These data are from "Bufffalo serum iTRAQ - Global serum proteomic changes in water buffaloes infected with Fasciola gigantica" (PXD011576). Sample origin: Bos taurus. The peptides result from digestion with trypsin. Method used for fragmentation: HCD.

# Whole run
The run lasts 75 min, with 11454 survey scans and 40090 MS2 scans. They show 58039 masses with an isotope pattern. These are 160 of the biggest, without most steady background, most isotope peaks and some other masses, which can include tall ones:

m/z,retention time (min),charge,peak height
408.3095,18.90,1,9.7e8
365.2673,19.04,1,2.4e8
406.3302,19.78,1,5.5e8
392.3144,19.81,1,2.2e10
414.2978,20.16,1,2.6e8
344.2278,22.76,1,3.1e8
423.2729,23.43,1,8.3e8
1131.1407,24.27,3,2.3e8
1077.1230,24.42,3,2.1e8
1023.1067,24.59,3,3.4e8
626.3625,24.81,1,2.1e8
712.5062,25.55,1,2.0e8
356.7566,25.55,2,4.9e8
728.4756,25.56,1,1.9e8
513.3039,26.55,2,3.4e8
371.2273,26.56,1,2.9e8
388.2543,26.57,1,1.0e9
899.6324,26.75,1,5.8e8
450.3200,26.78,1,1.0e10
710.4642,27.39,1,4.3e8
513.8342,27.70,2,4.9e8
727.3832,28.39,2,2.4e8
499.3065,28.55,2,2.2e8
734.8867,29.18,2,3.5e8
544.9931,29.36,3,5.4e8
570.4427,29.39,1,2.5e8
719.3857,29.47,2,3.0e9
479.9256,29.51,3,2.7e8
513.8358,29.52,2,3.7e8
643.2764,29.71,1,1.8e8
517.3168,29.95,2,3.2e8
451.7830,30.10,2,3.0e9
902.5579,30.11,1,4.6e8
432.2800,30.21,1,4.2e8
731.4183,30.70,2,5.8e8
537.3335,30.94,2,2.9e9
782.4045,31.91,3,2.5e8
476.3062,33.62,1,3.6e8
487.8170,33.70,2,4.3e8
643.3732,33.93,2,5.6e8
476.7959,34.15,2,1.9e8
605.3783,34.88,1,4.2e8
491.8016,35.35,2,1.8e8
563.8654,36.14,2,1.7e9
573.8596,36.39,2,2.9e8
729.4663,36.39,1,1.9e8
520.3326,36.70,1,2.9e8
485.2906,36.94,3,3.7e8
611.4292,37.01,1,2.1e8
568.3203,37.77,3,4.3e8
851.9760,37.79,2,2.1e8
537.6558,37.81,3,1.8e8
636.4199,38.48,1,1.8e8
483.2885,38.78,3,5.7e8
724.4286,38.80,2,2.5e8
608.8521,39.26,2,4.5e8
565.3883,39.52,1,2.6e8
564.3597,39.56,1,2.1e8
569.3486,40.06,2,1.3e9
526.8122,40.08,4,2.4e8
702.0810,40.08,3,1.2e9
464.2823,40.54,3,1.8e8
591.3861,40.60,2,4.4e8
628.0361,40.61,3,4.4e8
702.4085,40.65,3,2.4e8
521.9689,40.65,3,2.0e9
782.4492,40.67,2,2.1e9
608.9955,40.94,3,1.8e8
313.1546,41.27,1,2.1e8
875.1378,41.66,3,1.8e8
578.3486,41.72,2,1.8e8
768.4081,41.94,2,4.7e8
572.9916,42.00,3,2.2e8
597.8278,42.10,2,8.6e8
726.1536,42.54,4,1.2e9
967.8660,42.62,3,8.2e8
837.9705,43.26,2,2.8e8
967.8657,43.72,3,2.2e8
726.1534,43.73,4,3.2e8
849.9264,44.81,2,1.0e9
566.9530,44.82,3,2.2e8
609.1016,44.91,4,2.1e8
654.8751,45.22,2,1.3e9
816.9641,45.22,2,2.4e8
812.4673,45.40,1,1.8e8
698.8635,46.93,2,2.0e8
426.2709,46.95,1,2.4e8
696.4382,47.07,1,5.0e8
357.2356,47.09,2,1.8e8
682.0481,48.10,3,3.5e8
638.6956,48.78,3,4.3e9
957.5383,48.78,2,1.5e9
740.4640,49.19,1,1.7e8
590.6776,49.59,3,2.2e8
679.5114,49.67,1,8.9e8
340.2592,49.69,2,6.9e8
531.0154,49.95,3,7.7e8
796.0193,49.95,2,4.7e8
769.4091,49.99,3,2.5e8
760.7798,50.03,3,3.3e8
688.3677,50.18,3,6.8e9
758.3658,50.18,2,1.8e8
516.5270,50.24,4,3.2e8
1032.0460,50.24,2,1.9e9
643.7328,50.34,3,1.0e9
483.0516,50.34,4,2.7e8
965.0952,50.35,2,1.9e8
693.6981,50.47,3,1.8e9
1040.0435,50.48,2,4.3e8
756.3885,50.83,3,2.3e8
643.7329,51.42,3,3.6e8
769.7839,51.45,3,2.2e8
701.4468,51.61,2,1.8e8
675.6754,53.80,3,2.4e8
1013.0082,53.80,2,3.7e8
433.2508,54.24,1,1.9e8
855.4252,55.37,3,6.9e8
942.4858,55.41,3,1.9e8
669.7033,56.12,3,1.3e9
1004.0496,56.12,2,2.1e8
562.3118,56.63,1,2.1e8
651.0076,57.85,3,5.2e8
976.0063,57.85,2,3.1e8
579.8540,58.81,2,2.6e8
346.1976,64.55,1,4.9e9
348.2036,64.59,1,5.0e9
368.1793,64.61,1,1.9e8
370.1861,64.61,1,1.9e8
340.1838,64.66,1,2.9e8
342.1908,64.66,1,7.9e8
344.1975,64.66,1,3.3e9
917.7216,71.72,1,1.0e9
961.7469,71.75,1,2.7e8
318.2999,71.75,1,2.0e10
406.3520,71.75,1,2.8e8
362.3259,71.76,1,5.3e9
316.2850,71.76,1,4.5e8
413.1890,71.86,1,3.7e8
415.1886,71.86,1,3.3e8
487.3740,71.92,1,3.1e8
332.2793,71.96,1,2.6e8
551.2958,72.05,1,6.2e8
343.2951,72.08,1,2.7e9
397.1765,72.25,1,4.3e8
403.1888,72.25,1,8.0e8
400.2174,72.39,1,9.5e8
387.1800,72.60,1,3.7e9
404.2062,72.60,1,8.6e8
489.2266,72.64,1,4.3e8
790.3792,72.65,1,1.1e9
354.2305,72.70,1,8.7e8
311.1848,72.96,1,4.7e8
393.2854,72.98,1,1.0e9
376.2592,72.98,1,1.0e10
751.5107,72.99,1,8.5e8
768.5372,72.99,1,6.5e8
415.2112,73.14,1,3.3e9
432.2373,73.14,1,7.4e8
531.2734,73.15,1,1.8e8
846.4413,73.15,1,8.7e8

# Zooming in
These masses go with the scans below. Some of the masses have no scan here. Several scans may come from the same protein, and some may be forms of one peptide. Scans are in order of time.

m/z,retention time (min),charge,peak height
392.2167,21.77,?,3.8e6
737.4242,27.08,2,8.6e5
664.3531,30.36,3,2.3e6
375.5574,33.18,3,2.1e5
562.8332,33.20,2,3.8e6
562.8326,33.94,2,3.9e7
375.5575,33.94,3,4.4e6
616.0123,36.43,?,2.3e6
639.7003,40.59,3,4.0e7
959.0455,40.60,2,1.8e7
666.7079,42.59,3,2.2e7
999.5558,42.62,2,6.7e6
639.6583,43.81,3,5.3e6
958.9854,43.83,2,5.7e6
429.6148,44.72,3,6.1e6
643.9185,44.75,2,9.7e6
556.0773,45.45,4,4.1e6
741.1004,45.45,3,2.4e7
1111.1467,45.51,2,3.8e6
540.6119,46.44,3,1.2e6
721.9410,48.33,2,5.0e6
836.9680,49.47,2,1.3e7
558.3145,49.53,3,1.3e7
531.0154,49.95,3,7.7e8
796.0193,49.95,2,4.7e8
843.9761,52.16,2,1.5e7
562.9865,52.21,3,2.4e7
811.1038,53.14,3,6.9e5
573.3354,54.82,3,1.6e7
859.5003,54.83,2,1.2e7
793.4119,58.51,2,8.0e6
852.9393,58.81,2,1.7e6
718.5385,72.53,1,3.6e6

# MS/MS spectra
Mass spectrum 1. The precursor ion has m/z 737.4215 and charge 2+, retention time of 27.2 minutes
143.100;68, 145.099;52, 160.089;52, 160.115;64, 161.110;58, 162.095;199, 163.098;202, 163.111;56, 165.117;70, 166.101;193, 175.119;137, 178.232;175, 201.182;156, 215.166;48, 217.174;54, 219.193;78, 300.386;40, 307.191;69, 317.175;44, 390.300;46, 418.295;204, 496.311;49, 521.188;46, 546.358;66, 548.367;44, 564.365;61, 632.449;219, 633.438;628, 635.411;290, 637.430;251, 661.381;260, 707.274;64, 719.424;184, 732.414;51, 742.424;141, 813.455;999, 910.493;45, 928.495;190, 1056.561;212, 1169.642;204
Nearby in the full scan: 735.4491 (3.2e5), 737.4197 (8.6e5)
Rank 1: [iTRAQ8plex]-LQDAPSGQVVR
Assignment confidence: high
Source protein: Complement C4 (C4, P01030, Bos taurus)
What each peak is: 813.455 (y8); 661.381 (b3); 1056.561 (y10); 418.295 (b1); 928.495 (y9); 742.424 (y7); 175.119 (y1); 546.358 (b2); 732.414 (b4); 390.300 (a1)

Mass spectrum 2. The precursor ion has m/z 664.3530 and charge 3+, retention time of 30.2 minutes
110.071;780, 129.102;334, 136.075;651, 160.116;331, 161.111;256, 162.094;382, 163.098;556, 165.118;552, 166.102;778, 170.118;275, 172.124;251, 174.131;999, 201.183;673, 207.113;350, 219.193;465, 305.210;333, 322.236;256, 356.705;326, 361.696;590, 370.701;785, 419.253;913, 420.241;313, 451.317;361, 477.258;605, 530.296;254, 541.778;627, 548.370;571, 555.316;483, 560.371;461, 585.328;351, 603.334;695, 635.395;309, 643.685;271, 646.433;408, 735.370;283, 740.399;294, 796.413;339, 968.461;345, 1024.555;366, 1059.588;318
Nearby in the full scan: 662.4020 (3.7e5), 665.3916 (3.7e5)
Rank 1: [+304.2054]-NPSHVNELC[+58.0055]SPK[+304.2054]
Assignment confidence: high
Source protein: Complement C4 (C4, P01030, Bos taurus)
What each peak is: 419.253 (b1); 370.701 (b4++); 110.071 (Imm-H); 603.334 (b3); 541.778 (b7++); 477.258 (b6++); 361.696 (b4-H2O++); 548.370 (y2); 451.317 (y1); 585.328 (b3-H2O); 796.413 (y4); 305.210 (intact tag); 420.241 (b5++); 635.395 (y3); 740.399 (b4)

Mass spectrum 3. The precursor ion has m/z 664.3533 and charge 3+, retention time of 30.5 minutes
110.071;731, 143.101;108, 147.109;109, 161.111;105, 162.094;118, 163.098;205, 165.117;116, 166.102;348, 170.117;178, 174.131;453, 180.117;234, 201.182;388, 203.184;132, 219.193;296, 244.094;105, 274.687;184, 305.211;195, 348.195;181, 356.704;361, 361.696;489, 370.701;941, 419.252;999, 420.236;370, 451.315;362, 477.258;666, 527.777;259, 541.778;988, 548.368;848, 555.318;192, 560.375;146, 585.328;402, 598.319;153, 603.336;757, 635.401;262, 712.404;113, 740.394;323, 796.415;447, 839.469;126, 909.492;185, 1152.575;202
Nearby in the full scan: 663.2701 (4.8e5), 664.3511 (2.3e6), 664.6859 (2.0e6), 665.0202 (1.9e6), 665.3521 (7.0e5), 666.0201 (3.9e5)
The same precursor as scan 2 and at about the same time. The peaks in common include that scan's b4++, b5++, b6++, b7++, y1, y2, y3 and y4.
Rank 1: [+304.2054]-NPSHVNELC[+58.0055]SPK[+304.2054]
Assignment confidence: high
Source protein: Complement C4 (C4, P01030, Bos taurus)
What each peak is: 419.252 (b1); 541.778 (b7++); 370.701 (b4++); 548.368 (y2); 603.336 (b3); 110.071 (Imm-H); 477.258 (b6++); 361.696 (b4-H2O++); 796.415 (y4); 585.328 (b3-H2O); 420.236 (b5++); 451.315 (y1); 740.394 (b4); 635.401 (y3); 1152.575 (y7); 305.211 (intact tag); 909.492 (y5); 274.687 (y2++); 598.319 (b8++); 839.469 (b5); 712.404 (a4); 244.094 (internal NE)

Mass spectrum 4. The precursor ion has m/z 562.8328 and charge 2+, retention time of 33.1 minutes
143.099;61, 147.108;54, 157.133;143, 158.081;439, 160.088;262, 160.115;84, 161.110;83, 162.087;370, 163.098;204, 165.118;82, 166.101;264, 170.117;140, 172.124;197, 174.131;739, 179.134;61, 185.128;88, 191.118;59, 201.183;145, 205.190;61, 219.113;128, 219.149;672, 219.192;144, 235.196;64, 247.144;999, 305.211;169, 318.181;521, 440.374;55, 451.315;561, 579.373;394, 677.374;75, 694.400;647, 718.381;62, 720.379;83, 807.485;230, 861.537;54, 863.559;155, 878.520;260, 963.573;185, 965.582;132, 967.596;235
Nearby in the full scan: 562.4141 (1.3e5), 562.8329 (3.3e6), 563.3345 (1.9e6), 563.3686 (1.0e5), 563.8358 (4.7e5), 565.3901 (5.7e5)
Rank 1: VFALDQK[iTRAQ8plex]
Assignment confidence: very high
Source protein: Complement C4 (C4, P01030, Bos taurus)
What each peak is: 247.144 (b2); 219.149 (a2); 694.400 (y3); 451.315 (y1); 318.181 (b3); 579.373 (y2); 878.520 (y5); 807.485 (y4); 305.211 (intact tag); 157.133 (internal AL-CO); 219.113 (internal FA); 185.128 (internal AL); 677.374 (y3-NH3); 191.118 (internal FA-CO)

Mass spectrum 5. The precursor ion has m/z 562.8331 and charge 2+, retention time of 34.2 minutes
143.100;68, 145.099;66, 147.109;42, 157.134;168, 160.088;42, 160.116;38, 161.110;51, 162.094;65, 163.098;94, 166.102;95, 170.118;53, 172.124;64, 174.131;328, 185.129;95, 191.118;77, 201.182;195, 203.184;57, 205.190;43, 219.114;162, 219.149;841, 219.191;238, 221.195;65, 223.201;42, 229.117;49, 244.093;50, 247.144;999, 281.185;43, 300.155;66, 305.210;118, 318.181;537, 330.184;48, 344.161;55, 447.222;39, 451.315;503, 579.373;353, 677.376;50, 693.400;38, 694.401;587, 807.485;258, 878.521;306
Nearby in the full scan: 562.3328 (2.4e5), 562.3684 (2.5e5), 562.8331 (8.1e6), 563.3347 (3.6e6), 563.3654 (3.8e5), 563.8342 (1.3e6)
The same precursor as scan 4. The peaks in common include that scan's b2, b3, y1, y2, y3, y4 and y5.
Rank 1: VFALDQK[iTRAQ8plex]
Assignment confidence: very high
Source protein: Complement C4 (C4, P01030, Bos taurus)
What each peak is: 247.144 (b2); 219.149 (a2); 694.401 (y3); 318.181 (b3); 451.315 (y1); 579.373 (y2); 878.521 (y5); 807.485 (y4); 157.134 (internal AL-CO); 219.114 (internal FA); 305.210 (intact tag); 185.129 (internal AL); 191.118 (internal FA-CO); 300.155 (internal ALD); 677.376 (y3-NH3); 244.093 (internal DQ); 229.117 (internal LD); 447.222 (internal FALD)

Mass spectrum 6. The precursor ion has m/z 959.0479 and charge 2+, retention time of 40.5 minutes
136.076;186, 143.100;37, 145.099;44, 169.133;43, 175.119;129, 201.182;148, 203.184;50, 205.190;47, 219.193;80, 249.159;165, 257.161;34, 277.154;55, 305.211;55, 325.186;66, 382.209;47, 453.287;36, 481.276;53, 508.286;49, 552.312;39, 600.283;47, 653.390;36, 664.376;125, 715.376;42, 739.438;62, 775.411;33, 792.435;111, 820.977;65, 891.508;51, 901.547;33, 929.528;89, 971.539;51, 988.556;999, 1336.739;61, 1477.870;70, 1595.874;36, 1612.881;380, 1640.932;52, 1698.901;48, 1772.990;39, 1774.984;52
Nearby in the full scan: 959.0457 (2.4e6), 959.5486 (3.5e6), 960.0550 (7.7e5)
Rank 1: YIYGK[iTRAQ8plex]PVQGVAYVR
Assignment confidence: very high
Source protein: Complement C4 (C4, P01030, Bos taurus)
What each peak is: 988.556 (y9); 136.076 (Imm-Y); 249.159 (a2); 175.119 (y1); 664.376 (y6); 792.435 (y7); 929.528 (b5); 1477.870 (y11); 325.186 (internal PVQ); 820.977 (y12++); 739.438 (y11++); 277.154 (b2); 305.211 (intact tag); 481.276 (internal PVQGV); 1640.932 (y12); 891.508 (y8); 971.539 (y9-NH3); 508.286 (y4); 382.209 (internal PVQG); 552.312 (internal PVQGVA); 653.390 (internal YGK[iTRAQ8plex]); 257.161 (y2-NH3); 901.547 (a5); 775.411 (y7-NH3)

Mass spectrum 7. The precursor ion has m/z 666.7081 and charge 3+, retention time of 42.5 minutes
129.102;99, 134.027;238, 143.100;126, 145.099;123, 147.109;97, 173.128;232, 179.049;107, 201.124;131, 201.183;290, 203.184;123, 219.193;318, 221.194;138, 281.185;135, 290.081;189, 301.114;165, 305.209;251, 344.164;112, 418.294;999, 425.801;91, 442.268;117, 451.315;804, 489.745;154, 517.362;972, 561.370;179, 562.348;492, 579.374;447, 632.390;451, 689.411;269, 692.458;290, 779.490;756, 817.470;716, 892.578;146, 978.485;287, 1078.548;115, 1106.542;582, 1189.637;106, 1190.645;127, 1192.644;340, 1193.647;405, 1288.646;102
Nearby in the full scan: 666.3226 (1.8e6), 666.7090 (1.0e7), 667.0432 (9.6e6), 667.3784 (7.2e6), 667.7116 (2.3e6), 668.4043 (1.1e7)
Rank 1: [+304.2054]-LVDGQC[+58.0055]QISLQK[+304.2054]
Assignment confidence: high
Source protein: Complement C4 (C4, P01030, Bos taurus)
What each peak is: 418.294 (b1); 517.362 (b2); 451.315 (y1); 779.490 (y4); 817.470 (b5); 1106.542 (b7); 562.348 (y2-NH3); 632.390 (b3); 579.374 (y2); 692.458 (y3); 978.485 (b6); 689.411 (b4); 305.209 (intact tag); 173.128 (internal IS-CO); 290.081 (internal QC[+58.0055]); 301.114 (internal DGQ); 892.578 (y5); 201.124 (internal IS); 1078.548 (a7); 1288.646 (b9-H2O)

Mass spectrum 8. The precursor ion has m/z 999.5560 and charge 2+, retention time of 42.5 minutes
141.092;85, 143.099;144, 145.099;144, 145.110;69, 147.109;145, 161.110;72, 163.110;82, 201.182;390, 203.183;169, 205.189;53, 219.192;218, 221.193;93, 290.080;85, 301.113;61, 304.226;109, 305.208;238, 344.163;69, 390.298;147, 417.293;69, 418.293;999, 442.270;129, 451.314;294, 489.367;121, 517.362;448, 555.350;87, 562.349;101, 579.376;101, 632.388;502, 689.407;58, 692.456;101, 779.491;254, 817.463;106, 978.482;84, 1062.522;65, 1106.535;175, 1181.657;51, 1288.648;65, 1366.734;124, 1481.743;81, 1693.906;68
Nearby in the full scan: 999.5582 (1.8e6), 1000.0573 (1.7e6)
The same neutral mass as scan 7, at another charge and at about the same time. Recurring here: scan 7's b4, b5, b6, b7, y1, y2, y3 and y4.
Rank 1: [+304.2054]-LVDGQC[+58.0055]QISLQK[+304.2054]
Assignment confidence: high
Source protein: Complement C4 (C4, P01030, Bos taurus)
What each peak is: 418.293 (b1); 632.388 (b3); 517.362 (b2); 451.314 (y1); 779.491 (y4); 305.208 (intact tag); 1106.535 (b7); 390.298 (a1); 1366.734 (y9); 489.367 (a2); 817.463 (b5); 579.376 (y2); 562.349 (y2-NH3); 692.456 (y3); 290.080 (internal QC[+58.0055]); 978.482 (b6); 1481.743 (y10); 1288.648 (b9-H2O); 301.113 (internal DGQ); 689.407 (b4); 1181.657 (y7)

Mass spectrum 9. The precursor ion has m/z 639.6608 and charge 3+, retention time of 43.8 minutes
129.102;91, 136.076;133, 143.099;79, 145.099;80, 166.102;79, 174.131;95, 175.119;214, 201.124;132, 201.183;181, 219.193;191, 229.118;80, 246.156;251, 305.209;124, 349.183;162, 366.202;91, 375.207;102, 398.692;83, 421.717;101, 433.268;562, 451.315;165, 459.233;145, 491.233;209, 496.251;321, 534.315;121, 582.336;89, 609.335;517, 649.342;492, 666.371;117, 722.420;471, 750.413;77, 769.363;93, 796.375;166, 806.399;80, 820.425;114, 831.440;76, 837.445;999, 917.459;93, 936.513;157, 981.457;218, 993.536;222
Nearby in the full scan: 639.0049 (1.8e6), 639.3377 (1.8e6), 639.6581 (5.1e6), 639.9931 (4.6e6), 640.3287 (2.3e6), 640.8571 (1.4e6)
Rank 1: [iTRAQ8plex]-QTDM[Oxidation]QGVN[Deamidated]LLFSSR
Assignment confidence: very high
Source protein: Complement C4 (C4, P01030, Bos taurus)
What each peak is: 837.445 (y7); 433.268 (b1); 609.335 (y5); 649.342 (b3); 722.420 (y6); 496.251 (y4); 993.536 (y9); 981.457 (b6); 175.119 (y1); 796.375 (b4); 349.183 (y3); 936.513 (y8); 201.124 (internal N[Deamidated]L-CO); 534.315 (b2); 820.425 (y7-NH3); 917.459 (b6-CH4SO); 229.118 (internal N[Deamidated]L)

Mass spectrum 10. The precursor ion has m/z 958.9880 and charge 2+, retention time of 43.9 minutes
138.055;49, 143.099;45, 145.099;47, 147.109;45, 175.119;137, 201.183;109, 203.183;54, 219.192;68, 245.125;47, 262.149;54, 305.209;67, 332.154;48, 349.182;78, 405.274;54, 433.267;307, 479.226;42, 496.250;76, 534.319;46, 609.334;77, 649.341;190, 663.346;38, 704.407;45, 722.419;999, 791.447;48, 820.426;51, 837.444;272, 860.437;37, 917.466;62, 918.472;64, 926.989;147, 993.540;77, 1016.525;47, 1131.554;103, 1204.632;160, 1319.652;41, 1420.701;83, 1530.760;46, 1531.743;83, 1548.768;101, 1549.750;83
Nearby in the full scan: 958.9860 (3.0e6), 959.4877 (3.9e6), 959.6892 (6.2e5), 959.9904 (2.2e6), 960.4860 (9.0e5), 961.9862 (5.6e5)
The same neutral mass as scan 9, at another charge and at about the same time. The peaks in common include scan 9's b3, y1, y3, y4, y5, y6, y7 and y9.
Rank 1: [iTRAQ8plex]-QTDM[Oxidation]QGVN[Deamidated]LLFSSR
Assignment confidence: very high
Source protein: Complement C4 (C4, P01030, Bos taurus)
What each peak is: 722.419 (y6); 433.267 (b1); 837.444 (y7); 649.341 (b3); 1204.632 (y11-CH4SO); 926.989 (parent-CH4SO++); 175.119 (y1); 1131.554 (b8-CH4SO); 1420.701 (y13-CH4SO); 349.182 (y3); 993.540 (y9); 609.334 (y5); 496.250 (y4); 305.209 (intact tag); 918.472 (b6-CH4SO isotope); 917.466 (b6-CH4SO); 405.274 (a1); 262.149 (y2); 820.426 (y7-NH3); 332.154 (y3-NH3); 1016.525 (b7-CH4SO); 245.125 (y2-NH3); 534.319 (b2); 704.407 (y6-H2O); 479.226 (y4-NH3); 1319.652 (y12-CH4SO); 860.437 (b5-CH4SO)

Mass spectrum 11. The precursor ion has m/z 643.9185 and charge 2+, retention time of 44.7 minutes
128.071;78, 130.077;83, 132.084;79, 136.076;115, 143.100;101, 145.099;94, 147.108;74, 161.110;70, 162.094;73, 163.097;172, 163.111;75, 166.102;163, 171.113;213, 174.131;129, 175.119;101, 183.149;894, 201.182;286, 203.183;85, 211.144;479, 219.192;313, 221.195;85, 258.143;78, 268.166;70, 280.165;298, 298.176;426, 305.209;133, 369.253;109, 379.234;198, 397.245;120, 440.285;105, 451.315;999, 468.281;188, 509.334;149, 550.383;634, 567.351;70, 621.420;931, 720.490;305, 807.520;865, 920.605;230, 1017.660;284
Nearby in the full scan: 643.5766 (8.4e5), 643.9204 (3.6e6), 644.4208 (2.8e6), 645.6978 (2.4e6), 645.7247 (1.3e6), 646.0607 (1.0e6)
Rank 1: IGVPLSVAVK[iTRAQ8plex]
Assignment confidence: very high
Source protein: Complement C4 (C4, P01030, Bos taurus)
What each peak is: 451.315 (y1); 621.420 (y3); 183.149 (internal PL-CO); 807.520 (y5); 550.383 (y2); 211.144 (internal PL); 298.176 (internal PLS); 720.490 (y4); 280.165 (internal PLS-H2O); 1017.660 (y7); 920.605 (y6); 171.113 (b2); 468.281 (internal PLSVA); 509.334 (y7++); 397.245 (internal VPLS); 258.143 (internal SVA); 567.351 (b6)

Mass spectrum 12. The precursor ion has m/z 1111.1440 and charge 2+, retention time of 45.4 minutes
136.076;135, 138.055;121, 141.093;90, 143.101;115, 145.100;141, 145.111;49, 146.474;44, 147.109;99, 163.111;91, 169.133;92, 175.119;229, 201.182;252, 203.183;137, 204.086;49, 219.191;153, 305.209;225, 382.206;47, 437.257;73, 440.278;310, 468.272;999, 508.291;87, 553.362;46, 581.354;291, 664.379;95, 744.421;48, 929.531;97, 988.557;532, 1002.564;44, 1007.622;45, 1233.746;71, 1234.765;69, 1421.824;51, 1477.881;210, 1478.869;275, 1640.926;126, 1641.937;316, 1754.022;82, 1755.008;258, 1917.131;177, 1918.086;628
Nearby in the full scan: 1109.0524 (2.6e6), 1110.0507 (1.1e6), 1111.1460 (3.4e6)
Compared with scan 6, the neutral mass is about 304.19 Da heavier. Shared peaks include that scan's y1, y4, y6, y9, y11 and y12. Shifted by that mass: that scan's b2 to 581.354, b5 to 1233.746.
Rank 1: [iTRAQ8plex]-YIYGK[iTRAQ8plex]PVQGVAYVR
Assignment confidence: very high
Source protein: Complement C4 (C4, P01030, Bos taurus)
What each peak is: 468.272 (b1); 988.557 (y9); 440.278 (a1); 581.354 (b2); 175.119 (y1); 1477.881 (y11); 136.076 (Imm-Y); 1640.926 (y12); 664.379 (y6); 508.291 (y4); 1754.022 (y13); 437.257 (y3); 1233.746 (b5); 744.421 (b3); 382.206 (internal PVQG); 553.362 (a2)

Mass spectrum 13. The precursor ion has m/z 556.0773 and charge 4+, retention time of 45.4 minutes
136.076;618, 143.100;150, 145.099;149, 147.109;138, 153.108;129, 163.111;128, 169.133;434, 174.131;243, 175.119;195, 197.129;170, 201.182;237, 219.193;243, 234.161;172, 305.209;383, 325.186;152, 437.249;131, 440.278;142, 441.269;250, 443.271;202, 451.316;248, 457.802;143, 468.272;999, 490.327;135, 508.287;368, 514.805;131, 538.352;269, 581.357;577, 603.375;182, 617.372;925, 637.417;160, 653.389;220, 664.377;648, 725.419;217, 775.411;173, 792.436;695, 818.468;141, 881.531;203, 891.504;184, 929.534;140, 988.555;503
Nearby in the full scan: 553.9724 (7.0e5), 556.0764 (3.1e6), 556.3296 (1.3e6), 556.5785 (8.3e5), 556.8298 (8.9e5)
The same neutral mass as scan 12, at another charge and at about the same time. Recurring here: scan 12's b1, b2, y1, y3, y4, y6 and y9.
Rank 1: [iTRAQ8plex]-YIYGK[iTRAQ8plex]PVQGVAYVR
Assignment confidence: very high
Source protein: Complement C4 (C4, P01030, Bos taurus)
What each peak is: 468.272 (b1); 617.372 (b5++); 792.436 (y7); 664.377 (y6); 136.076 (Imm-Y); 581.357 (b2); 988.555 (y9); 169.133 (internal PV-CO); 508.287 (y4); 653.389 (internal YGK[iTRAQ8plex]); 175.119 (y1); 891.504 (y8); 775.411 (y7-NH3); 197.129 (internal PV); 325.186 (internal PVQ); 440.278 (a1); 490.327 (internal GK[iTRAQ8plex]); 437.249 (y3)

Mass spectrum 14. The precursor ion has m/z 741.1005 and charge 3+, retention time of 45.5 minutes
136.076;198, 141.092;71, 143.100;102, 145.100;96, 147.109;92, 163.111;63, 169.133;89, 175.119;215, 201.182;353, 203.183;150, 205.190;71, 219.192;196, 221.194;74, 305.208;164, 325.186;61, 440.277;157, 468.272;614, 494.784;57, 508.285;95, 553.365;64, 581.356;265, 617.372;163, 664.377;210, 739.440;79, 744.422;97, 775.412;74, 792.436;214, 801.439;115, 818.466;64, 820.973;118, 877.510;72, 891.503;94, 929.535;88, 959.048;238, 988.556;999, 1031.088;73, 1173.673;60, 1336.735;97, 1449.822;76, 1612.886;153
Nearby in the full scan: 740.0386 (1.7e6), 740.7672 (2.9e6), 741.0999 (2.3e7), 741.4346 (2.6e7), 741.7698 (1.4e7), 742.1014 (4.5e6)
The same neutral mass as scan 13, at another charge and at about the same time. Recurring here: scan 13's b2, b5++, y1, y4, y6, y7, y8 and y9.
Rank 1: [iTRAQ8plex]-YIYGK[iTRAQ8plex]PVQGVAYVR
Assignment confidence: very high
Source protein: Complement C4 (C4, P01030, Bos taurus)
What each peak is: 988.556 (y9); 468.272 (b1); 581.356 (b2); 175.119 (y1); 792.436 (y7); 664.377 (y6); 136.076 (Imm-Y); 617.372 (b5++); 440.277 (a1); 820.973 (y12++); 801.439 (b4); 744.422 (b3); 508.285 (y4); 891.503 (y8); 739.440 (y11++); 775.412 (y7-NH3); 877.510 (y13++); 553.365 (a2); 325.186 (internal PVQ); 494.784 (y9++)

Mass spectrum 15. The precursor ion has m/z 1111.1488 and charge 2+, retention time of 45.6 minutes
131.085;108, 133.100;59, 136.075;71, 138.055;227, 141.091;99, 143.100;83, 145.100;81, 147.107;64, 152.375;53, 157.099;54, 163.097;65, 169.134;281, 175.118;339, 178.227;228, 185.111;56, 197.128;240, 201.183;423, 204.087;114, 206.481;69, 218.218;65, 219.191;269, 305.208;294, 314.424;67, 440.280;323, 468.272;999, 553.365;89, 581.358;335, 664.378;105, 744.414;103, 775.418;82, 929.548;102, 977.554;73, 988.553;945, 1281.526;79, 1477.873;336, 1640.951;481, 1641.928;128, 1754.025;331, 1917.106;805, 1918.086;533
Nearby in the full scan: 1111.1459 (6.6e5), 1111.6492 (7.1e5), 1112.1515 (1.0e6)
Same neutral mass as scan 13, in a different charge state and at about the same time. Shared peaks include that scan's b1, b2, y1, y6 and y9.
Rank 1: [iTRAQ8plex]-YIYGK[iTRAQ8plex]PVQGVAYVR
Assignment confidence: high
Source protein: Complement C4 (C4, P01030, Bos taurus)
What each peak is: 468.272 (b1); 988.553 (y9); 1640.951 (y12); 175.118 (y1); 1477.873 (y11); 581.358 (b2); 1754.025 (y13); 440.280 (a1); 169.134 (internal PV-CO); 197.128 (internal PV); 664.378 (y6); 744.414 (b3); 553.365 (a2); 775.418 (y7-NH3); 136.075 (Imm-Y)

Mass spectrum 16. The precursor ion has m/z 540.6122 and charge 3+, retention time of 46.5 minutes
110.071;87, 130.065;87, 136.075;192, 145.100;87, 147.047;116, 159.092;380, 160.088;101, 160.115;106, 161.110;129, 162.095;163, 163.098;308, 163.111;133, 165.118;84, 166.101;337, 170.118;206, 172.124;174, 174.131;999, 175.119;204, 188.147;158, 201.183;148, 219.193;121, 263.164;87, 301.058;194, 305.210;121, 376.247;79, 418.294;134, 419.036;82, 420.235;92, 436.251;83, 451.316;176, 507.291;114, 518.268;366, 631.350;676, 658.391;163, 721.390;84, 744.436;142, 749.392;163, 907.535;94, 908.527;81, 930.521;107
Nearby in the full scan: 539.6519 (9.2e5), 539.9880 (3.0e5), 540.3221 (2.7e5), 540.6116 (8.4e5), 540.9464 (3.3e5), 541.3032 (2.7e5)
Rank 1: LQETAM[Oxidation]WLLSQQR
Assignment confidence: moderate
Source protein: a variant or close relative of Complement C4 (C4, P01030, Bos taurus), if the peptide is right
What each peak is: 631.350 (y5); 159.092 (Imm-W); 518.268 (y4); 175.119 (y1); 744.436 (y6); 930.521 (y7)

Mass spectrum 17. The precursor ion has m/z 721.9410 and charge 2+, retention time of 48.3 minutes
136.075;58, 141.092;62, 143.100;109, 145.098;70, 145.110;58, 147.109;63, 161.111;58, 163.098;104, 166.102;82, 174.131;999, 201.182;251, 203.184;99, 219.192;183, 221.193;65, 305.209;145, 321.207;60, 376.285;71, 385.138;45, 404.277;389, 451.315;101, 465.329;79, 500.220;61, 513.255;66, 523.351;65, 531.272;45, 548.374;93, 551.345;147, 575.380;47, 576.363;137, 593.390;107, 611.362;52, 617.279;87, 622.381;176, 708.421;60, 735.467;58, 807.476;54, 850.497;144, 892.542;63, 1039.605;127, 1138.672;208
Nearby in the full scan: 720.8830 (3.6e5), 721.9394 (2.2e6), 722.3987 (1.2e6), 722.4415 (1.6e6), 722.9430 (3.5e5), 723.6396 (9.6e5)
Rank 1: unknown

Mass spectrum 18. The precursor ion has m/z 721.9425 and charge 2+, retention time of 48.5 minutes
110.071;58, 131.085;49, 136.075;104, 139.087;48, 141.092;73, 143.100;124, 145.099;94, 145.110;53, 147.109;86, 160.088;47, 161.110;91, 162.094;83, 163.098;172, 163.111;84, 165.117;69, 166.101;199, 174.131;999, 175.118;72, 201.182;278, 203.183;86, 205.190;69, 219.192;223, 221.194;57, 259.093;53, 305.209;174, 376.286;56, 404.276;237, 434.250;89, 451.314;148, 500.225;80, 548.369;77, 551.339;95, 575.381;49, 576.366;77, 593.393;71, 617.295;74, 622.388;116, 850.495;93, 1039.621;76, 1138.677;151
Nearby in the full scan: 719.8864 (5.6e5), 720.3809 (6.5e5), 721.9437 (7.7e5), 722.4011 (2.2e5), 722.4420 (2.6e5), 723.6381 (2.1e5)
Rank 1: no reliable match

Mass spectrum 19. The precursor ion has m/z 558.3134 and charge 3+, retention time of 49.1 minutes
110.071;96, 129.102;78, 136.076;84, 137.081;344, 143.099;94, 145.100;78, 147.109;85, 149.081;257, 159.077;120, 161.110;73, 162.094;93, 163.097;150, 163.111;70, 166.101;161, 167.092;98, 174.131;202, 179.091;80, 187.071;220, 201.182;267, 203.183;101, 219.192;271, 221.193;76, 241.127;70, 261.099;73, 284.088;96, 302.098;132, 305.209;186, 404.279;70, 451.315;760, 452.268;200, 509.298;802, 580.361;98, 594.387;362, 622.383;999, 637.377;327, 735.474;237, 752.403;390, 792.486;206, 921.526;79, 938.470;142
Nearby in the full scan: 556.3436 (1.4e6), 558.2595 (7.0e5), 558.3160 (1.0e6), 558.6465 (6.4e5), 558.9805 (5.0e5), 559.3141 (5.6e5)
Rank 1: [iTRAQ8plex]-FGLLGEDGEK[iTRAQ8plex]
Assignment confidence: very high
Source protein: Complement C4 (C4, P01030, Bos taurus)
What each peak is: 622.383 (b3); 509.298 (b2); 451.315 (y1); 752.403 (y4); 594.387 (a3); 637.377 (y3); 187.071 (internal GE); 792.486 (b5); 305.209 (intact tag); 938.470 (y6); 302.098 (internal GED); 159.077 (internal GE-CO); 580.361 (y2); 284.088 (internal GED-H2O); 921.526 (b6)

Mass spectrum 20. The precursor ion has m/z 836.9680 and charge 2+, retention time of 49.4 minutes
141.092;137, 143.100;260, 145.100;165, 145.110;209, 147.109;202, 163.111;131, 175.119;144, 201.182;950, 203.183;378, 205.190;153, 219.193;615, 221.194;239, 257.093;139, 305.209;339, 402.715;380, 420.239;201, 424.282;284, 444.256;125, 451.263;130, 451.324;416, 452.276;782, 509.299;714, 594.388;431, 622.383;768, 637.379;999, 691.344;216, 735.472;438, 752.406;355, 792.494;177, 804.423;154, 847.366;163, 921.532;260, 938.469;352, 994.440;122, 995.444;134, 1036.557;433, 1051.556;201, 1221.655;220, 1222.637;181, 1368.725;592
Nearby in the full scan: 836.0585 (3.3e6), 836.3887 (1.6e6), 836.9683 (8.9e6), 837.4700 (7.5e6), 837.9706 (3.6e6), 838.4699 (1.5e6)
The same neutral mass as scan 19, at another charge and at about the same time. Recurring here: that scan's b2, b3, b5, b6, y3, y4 and y6.
Rank 1: [iTRAQ8plex]-FGLLGEDGEK[iTRAQ8plex]
Assignment confidence: very high
Source protein: Complement C4 (C4, P01030, Bos taurus)
What each peak is: 637.379 (y3); 452.276 (b1); 622.383 (b3); 509.299 (b2); 735.472 (b4); 1036.557 (b7); 594.388 (a3); 752.406 (y4); 938.469 (y6); 305.209 (intact tag); 424.282 (a1); 921.532 (b6); 1221.655 (y9); 1051.556 (y7); 792.494 (b5)

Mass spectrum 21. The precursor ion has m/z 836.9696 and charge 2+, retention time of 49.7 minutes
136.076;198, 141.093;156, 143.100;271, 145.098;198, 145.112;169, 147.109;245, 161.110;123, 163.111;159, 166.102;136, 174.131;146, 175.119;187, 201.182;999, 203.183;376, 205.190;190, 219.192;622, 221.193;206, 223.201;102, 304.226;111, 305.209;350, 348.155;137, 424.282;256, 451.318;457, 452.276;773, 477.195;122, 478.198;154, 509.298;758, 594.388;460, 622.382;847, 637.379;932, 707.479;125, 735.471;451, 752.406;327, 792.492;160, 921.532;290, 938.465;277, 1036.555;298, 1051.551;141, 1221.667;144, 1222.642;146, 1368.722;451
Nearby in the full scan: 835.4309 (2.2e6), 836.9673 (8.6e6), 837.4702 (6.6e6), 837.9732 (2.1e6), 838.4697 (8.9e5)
Same precursor as scan 20 and at about the same time. Shared peaks include that scan's b5, b6, b7, y3, y4, y6, y7 and y9.
Rank 1: [iTRAQ8plex]-FGLLGEDGEK[iTRAQ8plex]
Assignment confidence: very high
Source protein: Complement C4 (C4, P01030, Bos taurus)
What each peak is: 637.379 (y3); 622.382 (b3); 452.276 (b1); 509.298 (b2); 594.388 (a3); 451.318 (y1); 735.471 (b4); 305.209 (intact tag); 752.406 (y4); 1036.555 (b7); 921.532 (b6); 938.465 (y6); 424.282 (a1); 792.492 (b5); 1222.642 (b9); 1221.667 (y9); 1051.551 (y7)

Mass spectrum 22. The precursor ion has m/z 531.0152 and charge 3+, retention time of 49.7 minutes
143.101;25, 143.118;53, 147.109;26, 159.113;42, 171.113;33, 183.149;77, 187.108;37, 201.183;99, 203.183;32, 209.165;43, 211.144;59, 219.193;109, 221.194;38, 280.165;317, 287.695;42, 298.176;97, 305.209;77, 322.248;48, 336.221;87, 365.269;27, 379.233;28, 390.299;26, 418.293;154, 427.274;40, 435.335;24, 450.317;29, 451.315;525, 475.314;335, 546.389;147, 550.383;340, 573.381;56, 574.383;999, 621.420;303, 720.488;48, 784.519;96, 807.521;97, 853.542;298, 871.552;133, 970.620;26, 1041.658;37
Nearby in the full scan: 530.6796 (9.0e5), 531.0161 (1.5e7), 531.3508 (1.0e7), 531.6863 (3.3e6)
Compared with scan 11, the neutral mass is about 304.20 Da heavier. The peaks in common include that scan's y1, y2, y3, y4 and y5. Moved by the same mass: scan 11's b2 to 475.314, b6 to 871.552.
Rank 1: [iTRAQ8plex]-IGVPLSVAVK[iTRAQ8plex]
Assignment confidence: very high
Source protein: Complement C4 (C4, P01030, Bos taurus)
What each peak is: 574.383 (b3); 451.315 (y1); 550.383 (y2); 475.314 (b2); 280.165 (internal PLS-H2O); 621.420 (y3); 853.542 (b6-H2O); 418.293 (b1); 546.389 (a3); 871.552 (b6); 807.521 (y5); 298.176 (internal PLS); 784.519 (b5); 305.209 (intact tag); 183.149 (internal PL-CO); 211.144 (internal PL); 143.118 (internal VA-CO); 720.488 (y4); 159.113 (internal SV-CO); 187.108 (internal SV); 1041.658 (b8); 171.113 (internal VA); 970.620 (b7); 390.299 (a1)

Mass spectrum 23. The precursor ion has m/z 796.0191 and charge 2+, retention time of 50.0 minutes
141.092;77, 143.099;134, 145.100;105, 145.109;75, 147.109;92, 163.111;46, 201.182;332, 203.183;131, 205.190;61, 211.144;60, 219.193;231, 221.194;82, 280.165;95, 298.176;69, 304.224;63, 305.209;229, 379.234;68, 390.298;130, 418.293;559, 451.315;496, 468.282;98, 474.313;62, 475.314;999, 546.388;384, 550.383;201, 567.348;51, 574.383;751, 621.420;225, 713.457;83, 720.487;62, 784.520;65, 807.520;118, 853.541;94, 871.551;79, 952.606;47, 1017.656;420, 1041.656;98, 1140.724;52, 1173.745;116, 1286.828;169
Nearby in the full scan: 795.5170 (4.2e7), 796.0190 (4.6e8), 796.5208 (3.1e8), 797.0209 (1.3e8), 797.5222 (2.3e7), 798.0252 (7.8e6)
Same neutral mass as scan 22, at another charge and at about the same time. The peaks in common include that scan's b5, b6, b8, y1, y2, y3, y4 and y5.
Rank 1: [iTRAQ8plex]-IGVPLSVAVK[iTRAQ8plex]
Assignment confidence: very high
Source protein: Complement C4 (C4, P01030, Bos taurus)
What each peak is: 475.314 (b2); 574.383 (b3); 418.293 (b1); 451.315 (y1); 1017.656 (y7); 546.388 (a3); 305.209 (intact tag); 621.420 (y3); 550.383 (y2); 390.298 (a1); 807.520 (y5); 1173.745 (y9); 1041.656 (b8); 468.282 (internal PLSVA); 280.165 (internal PLS-H2O); 853.541 (b6-H2O); 871.551 (b6); 298.176 (internal PLS); 784.520 (b5); 720.487 (y4); 211.144 (internal PL); 1140.724 (b9); 567.348 (internal PLSVAV); 952.606 (b7-H2O)

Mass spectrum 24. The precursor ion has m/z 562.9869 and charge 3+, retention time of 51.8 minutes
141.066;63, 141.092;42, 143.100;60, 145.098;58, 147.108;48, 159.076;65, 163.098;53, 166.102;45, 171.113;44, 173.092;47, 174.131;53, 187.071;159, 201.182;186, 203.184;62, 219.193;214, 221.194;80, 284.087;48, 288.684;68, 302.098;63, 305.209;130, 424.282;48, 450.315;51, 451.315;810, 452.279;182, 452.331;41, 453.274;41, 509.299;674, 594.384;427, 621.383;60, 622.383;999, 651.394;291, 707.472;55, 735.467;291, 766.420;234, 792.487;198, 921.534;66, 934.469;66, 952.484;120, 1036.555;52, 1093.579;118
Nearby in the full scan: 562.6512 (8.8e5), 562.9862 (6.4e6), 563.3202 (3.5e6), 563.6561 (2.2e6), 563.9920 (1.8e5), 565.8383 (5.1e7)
Against scan 21, the neutral mass is about 14.01 Da heavier. Recurring here: scan 21's b1, b2, b3, b4, b5, b6, b7 and y1. Shifted by that mass: scan 21's y3 to 651.394, y4 to 766.420, y6 to 952.484.
Rank 1: [iTRAQ8plex]-FGLLGEDGE[Methyl]K[iTRAQ8plex]
Assignment confidence: high
Source protein: Complement C4 (C4, P01030, Bos taurus)
What each peak is: 622.383 (b3); 451.315 (y1); 509.299 (b2); 651.394 (y3); 735.467 (b4); 766.420 (y4); 792.487 (b5); 452.279 (b1); 187.071 (internal GE); 305.209 (intact tag); 952.484 (y6); 1093.579 (b8); 288.684 (y2-H2O++); 934.469 (y6-H2O); 921.534 (b6); 159.076 (internal GE-CO); 302.098 (internal GED); 707.472 (a4); 1036.555 (b7); 424.282 (a1); 284.087 (internal GED-H2O); 171.113 (internal GL)

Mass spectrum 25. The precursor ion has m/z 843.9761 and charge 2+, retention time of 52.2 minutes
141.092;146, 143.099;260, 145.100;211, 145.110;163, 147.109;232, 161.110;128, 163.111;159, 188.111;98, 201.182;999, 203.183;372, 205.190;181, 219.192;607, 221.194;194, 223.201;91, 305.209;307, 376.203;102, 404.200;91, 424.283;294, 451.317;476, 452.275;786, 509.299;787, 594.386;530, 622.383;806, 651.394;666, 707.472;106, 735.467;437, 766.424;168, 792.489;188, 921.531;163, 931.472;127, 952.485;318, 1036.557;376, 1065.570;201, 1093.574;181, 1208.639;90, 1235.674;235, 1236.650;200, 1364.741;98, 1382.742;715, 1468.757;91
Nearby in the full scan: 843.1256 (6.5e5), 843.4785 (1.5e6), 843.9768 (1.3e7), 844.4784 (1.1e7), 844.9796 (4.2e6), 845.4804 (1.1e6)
Same neutral mass as scan 24, in a different charge state and at about the same time. Shared peaks include that scan's b5, b6, b7, b8, y1, y3, y4 and y6.
Rank 1: [iTRAQ8plex]-FGLLGEDGE[Methyl]K[iTRAQ8plex]
Assignment confidence: high
Source protein: Complement C4 (C4, P01030, Bos taurus)
What each peak is: 622.383 (b3); 509.299 (b2); 452.275 (b1); 651.394 (y3); 451.317 (y1); 735.467 (b4); 1036.557 (b7); 952.485 (y6); 305.209 (intact tag); 424.283 (a1); 1235.674 (y9); 1065.570 (y7); 792.489 (b5); 1093.574 (b8); 766.424 (y4); 921.531 (b6); 707.472 (a4)

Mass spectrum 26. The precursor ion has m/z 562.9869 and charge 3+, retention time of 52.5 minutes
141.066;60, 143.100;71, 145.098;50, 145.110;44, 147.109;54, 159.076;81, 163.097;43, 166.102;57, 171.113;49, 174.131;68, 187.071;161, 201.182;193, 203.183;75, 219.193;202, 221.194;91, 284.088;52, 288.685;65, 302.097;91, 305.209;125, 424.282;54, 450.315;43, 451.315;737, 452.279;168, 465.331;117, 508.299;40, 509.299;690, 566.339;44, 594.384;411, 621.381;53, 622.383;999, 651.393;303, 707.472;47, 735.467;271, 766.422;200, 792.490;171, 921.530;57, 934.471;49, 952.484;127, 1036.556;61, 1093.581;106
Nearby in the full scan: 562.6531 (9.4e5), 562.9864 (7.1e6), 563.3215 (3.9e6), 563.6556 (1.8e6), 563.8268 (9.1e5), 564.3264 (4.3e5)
The same precursor as scan 24. Recurring here: scan 24's b5, b6, b7, b8, y1, y3, y4 and y6.
Rank 1: [iTRAQ8plex]-FGLLGEDGE[Methyl]K[iTRAQ8plex]
Assignment confidence: high
Source protein: Complement C4 (C4, P01030, Bos taurus)
What each peak is: 622.383 (b3); 451.315 (y1); 509.299 (b2); 651.393 (y3); 735.467 (b4); 766.422 (y4); 792.490 (b5); 452.279 (b1); 187.071 (internal GE); 952.484 (y6); 305.209 (intact tag); 1093.581 (b8); 302.097 (internal GED); 159.076 (internal GE-CO); 288.685 (y2-H2O++); 1036.556 (b7); 921.530 (b6); 424.282 (a1); 284.088 (internal GED-H2O); 171.113 (internal GL); 934.471 (y6-H2O); 707.472 (a4)

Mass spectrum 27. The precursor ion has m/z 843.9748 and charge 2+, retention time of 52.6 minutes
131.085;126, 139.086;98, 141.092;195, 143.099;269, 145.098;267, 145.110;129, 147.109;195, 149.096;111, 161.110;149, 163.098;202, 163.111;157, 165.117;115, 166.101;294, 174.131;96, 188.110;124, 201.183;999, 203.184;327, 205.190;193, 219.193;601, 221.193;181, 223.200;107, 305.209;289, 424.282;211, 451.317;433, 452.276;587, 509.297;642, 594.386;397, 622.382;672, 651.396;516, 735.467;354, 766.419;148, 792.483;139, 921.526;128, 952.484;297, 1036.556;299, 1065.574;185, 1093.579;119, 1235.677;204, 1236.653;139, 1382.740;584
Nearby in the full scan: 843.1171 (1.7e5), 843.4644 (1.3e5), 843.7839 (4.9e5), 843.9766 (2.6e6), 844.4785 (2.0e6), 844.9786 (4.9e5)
The same precursor as scan 25 and at about the same time. Recurring here: scan 25's b7, b8, y1, y3, y4, y6, y7 and y9.
Rank 1: [iTRAQ8plex]-FGLLGEDGE[Methyl]K[iTRAQ8plex]
Assignment confidence: high
Source protein: Complement C4 (C4, P01030, Bos taurus)
What each peak is: 622.382 (b3); 509.297 (b2); 452.276 (b1); 651.396 (y3); 451.317 (y1); 735.467 (b4); 1036.556 (b7); 952.484 (y6); 305.209 (intact tag); 424.282 (a1); 1235.677 (y9); 1065.574 (y7); 766.419 (y4); 792.483 (b5); 1236.653 (b9); 921.526 (b6); 1093.579 (b8)

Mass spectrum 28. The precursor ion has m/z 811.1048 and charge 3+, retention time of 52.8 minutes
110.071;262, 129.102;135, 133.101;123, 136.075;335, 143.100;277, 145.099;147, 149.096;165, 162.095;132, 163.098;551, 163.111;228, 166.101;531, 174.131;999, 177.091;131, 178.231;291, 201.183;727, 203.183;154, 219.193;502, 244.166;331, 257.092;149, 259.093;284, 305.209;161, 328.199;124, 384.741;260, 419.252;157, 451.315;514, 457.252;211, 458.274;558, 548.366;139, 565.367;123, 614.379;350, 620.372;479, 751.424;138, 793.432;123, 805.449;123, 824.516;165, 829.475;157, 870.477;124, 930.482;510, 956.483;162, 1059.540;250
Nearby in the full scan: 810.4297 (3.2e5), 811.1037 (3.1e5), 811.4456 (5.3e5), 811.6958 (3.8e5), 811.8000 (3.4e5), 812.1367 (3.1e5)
Rank 1: [iTRAQ8plex]-RGHLFLQTDQPVYNPGQR via the M+1 peak
Assignment confidence: low
Source protein: Complement C4 (C4, P01030, Bos taurus), if the peptide is right
What each peak is: 458.274 (b5++); 930.482 (y8); 620.372 (b8-H2O++); 136.075 (Imm-Y); 110.071 (Imm-H); 384.741 (b4++); 457.252 (y4); 305.209 (intact tag); 328.199 (b3++)

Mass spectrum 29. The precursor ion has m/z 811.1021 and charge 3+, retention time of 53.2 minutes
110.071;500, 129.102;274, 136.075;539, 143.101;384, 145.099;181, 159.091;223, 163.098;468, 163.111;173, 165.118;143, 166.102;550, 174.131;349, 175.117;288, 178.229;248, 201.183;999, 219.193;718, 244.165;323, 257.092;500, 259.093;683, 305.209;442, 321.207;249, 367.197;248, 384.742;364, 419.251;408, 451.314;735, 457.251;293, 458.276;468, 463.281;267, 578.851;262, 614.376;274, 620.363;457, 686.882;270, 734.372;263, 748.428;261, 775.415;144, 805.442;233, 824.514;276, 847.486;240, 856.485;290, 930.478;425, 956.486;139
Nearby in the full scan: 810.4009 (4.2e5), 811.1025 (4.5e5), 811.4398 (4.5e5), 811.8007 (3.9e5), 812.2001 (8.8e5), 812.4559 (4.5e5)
Rank 1: [iTRAQ8plex]-RGHLFLQTDQPVYNPGQR via the M+1 peak
Assignment confidence: high
Source protein: Complement C4 (C4, P01030, Bos taurus)
What each peak is: 136.075 (Imm-Y); 110.071 (Imm-H); 458.276 (b5++); 620.363 (b8-H2O++); 305.209 (intact tag); 930.478 (y8); 384.742 (b4++); 457.251 (y4); 175.117 (y1); 686.882 (b9++); 578.851 (b7++)

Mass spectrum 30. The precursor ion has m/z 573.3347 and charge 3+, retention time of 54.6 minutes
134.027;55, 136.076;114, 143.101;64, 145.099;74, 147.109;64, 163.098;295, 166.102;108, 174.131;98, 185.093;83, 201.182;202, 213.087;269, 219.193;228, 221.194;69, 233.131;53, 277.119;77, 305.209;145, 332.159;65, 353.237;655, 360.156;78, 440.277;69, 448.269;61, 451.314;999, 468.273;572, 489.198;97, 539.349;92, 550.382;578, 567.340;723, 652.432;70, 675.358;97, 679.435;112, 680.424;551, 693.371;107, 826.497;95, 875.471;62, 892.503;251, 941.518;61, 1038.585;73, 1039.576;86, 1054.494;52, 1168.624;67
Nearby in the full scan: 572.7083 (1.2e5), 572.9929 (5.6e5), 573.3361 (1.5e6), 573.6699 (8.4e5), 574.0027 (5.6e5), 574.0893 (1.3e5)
Rank 1: [iTRAQ8plex]-YVLPN[Deamidated]FEVK[iTRAQ8plex]
Assignment confidence: very high
Source protein: Complement C4 (C4, P01030, Bos taurus)
What each peak is: 451.314 (y1); 567.340 (b2); 550.382 (y2); 468.273 (b1); 680.424 (b3); 213.087 (internal PN[Deamidated]); 892.503 (b5); 305.209 (intact tag); 136.076 (Imm-Y); 679.435 (y3); 489.198 (internal PN[Deamidated]FE); 826.497 (y4); 539.349 (a2); 1039.576 (b6); 185.093 (internal PN[Deamidated]-CO); 360.156 (internal PN[Deamidated]F); 277.119 (internal FE); 1038.585 (y6); 652.432 (a3); 440.277 (a1); 1168.624 (b7); 875.471 (b5-NH3); 941.518 (y5)

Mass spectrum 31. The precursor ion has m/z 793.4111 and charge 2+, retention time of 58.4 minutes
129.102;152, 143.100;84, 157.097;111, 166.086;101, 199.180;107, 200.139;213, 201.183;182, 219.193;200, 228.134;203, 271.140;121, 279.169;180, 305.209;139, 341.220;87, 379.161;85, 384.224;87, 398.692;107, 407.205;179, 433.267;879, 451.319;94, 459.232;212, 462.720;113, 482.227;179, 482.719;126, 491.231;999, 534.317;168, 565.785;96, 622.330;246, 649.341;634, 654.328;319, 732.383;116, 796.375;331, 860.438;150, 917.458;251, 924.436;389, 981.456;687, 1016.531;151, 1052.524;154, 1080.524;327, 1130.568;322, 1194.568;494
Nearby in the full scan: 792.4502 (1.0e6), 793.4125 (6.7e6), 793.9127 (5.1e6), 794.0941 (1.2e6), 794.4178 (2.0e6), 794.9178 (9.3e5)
Relative to scan 9, this peptide measures about 331.15 Da lighter. Recurring here: that scan's b1, b2, b3, b4 and b6.
Rank 1: [iTRAQ8plex]-QTDM[Oxidation]QGVNLLF
Assignment confidence: very high
Source protein: Complement C4 (C4, P01030, Bos taurus)
What each peak is: 433.267 (b1); 981.456 (b6); 649.341 (b3); 1194.568 (b8); 924.436 (b5); 796.375 (b4); 1080.524 (b7); 1130.568 (b8-CH4SO); 917.458 (b6-CH4SO); 200.139 (internal NL-CO); 228.134 (internal NL); 279.169 (y2); 534.317 (b2); 1052.524 (a7); 129.102 (internal GV-CO); 1016.531 (b7-CH4SO); 860.438 (b5-CH4SO); 305.209 (intact tag); 271.140 (internal GVN); 732.383 (b4-CH4SO); 157.097 (internal GV); 166.086 (y1); 384.224 (internal GVNL); 341.220 (internal NLL)

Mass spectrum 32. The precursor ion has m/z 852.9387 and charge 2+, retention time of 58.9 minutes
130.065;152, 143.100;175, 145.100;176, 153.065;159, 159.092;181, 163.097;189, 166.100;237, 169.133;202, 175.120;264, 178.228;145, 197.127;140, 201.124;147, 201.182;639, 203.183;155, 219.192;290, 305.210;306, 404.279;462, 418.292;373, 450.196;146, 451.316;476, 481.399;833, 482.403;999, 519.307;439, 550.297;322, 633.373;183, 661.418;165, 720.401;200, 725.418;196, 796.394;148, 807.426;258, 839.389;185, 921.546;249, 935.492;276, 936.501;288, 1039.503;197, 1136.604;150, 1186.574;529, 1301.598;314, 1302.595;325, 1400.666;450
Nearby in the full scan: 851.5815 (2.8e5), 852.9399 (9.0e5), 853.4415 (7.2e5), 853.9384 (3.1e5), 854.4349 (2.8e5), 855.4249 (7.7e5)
Rank 1: [iTRAQ8plex]-VDFSLSSDRDFI
Assignment confidence: high
Source protein: Complement C4 (C4, P01030, Bos taurus)
What each peak is: 1186.574 (y10); 404.279 (b1); 519.307 (b2); 1302.595 (y11 isotope); 550.297 (y4); 1301.598 (y11); 305.210 (intact tag); 1039.503 (y9); 839.389 (y7)

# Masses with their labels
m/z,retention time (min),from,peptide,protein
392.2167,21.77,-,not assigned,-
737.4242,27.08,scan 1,[iTRAQ8plex]-LQDAPSGQVVR,C4
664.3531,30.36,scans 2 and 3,[+304.2054]-NPSHVNELC[+58.0055]SPK[+304.2054],C4
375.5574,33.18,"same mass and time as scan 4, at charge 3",VFALDQK[iTRAQ8plex],C4
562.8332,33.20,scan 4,VFALDQK[iTRAQ8plex],C4
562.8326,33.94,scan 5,VFALDQK[iTRAQ8plex],C4
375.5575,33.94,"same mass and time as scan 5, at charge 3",VFALDQK[iTRAQ8plex],C4
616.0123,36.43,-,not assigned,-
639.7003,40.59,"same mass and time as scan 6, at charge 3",YIYGK[iTRAQ8plex]PVQGVAYVR,C4
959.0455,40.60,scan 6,YIYGK[iTRAQ8plex]PVQGVAYVR,C4
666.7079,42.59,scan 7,[+304.2054]-LVDGQC[+58.0055]QISLQK[+304.2054],C4
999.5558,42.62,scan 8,[+304.2054]-LVDGQC[+58.0055]QISLQK[+304.2054],C4
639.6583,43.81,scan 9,[iTRAQ8plex]-QTDM[Oxidation]QGVN[Deamidated]LLFSSR,C4
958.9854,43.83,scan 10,[iTRAQ8plex]-QTDM[Oxidation]QGVN[Deamidated]LLFSSR,C4
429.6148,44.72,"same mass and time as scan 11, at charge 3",IGVPLSVAVK[iTRAQ8plex],C4
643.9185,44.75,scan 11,IGVPLSVAVK[iTRAQ8plex],C4
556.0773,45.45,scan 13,[iTRAQ8plex]-YIYGK[iTRAQ8plex]PVQGVAYVR,C4
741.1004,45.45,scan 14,[iTRAQ8plex]-YIYGK[iTRAQ8plex]PVQGVAYVR,C4
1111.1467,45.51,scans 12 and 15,[iTRAQ8plex]-YIYGK[iTRAQ8plex]PVQGVAYVR,C4
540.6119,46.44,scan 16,LQETAM[Oxidation]WLLSQQR (uncertain),"a variant or close relative of C4, if the peptide is right"
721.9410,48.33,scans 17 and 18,not assigned,-
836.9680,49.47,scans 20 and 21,[iTRAQ8plex]-FGLLGEDGEK[iTRAQ8plex],C4
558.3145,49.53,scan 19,[iTRAQ8plex]-FGLLGEDGEK[iTRAQ8plex],C4
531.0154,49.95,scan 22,[iTRAQ8plex]-IGVPLSVAVK[iTRAQ8plex],C4
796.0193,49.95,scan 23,[iTRAQ8plex]-IGVPLSVAVK[iTRAQ8plex],C4
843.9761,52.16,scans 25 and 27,[iTRAQ8plex]-FGLLGEDGE[Methyl]K[iTRAQ8plex],C4
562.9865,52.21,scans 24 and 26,[iTRAQ8plex]-FGLLGEDGE[Methyl]K[iTRAQ8plex],C4
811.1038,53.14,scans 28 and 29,[iTRAQ8plex]-RGHLFLQTDQPVYNPGQR via the M+1 peak,C4
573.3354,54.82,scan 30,[iTRAQ8plex]-YVLPN[Deamidated]FEVK[iTRAQ8plex],C4
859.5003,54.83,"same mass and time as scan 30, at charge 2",[iTRAQ8plex]-YVLPN[Deamidated]FEVK[iTRAQ8plex],C4
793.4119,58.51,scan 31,[iTRAQ8plex]-QTDM[Oxidation]QGVNLLF,C4
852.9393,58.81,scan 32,[iTRAQ8plex]-VDFSLSSDRDFI,C4
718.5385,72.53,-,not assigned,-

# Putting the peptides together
- Scans 1, 2, 3, 4, 5, 6, 7, 8, 9, 10, 11, 12, 13, 14, 15, 19, 20, 21, 22, 23, 24, 25, 26, 27, 29, 30, 31 and 32: 12 peptides of Complement C4 (C4, P01030, Bos taurus). These scans cover residues 33-53, 60-83, 123-154, 159-165, 235-243, 269-292 and 304-315 of its 1741 residues. Scans 16 and 28 may belong here too.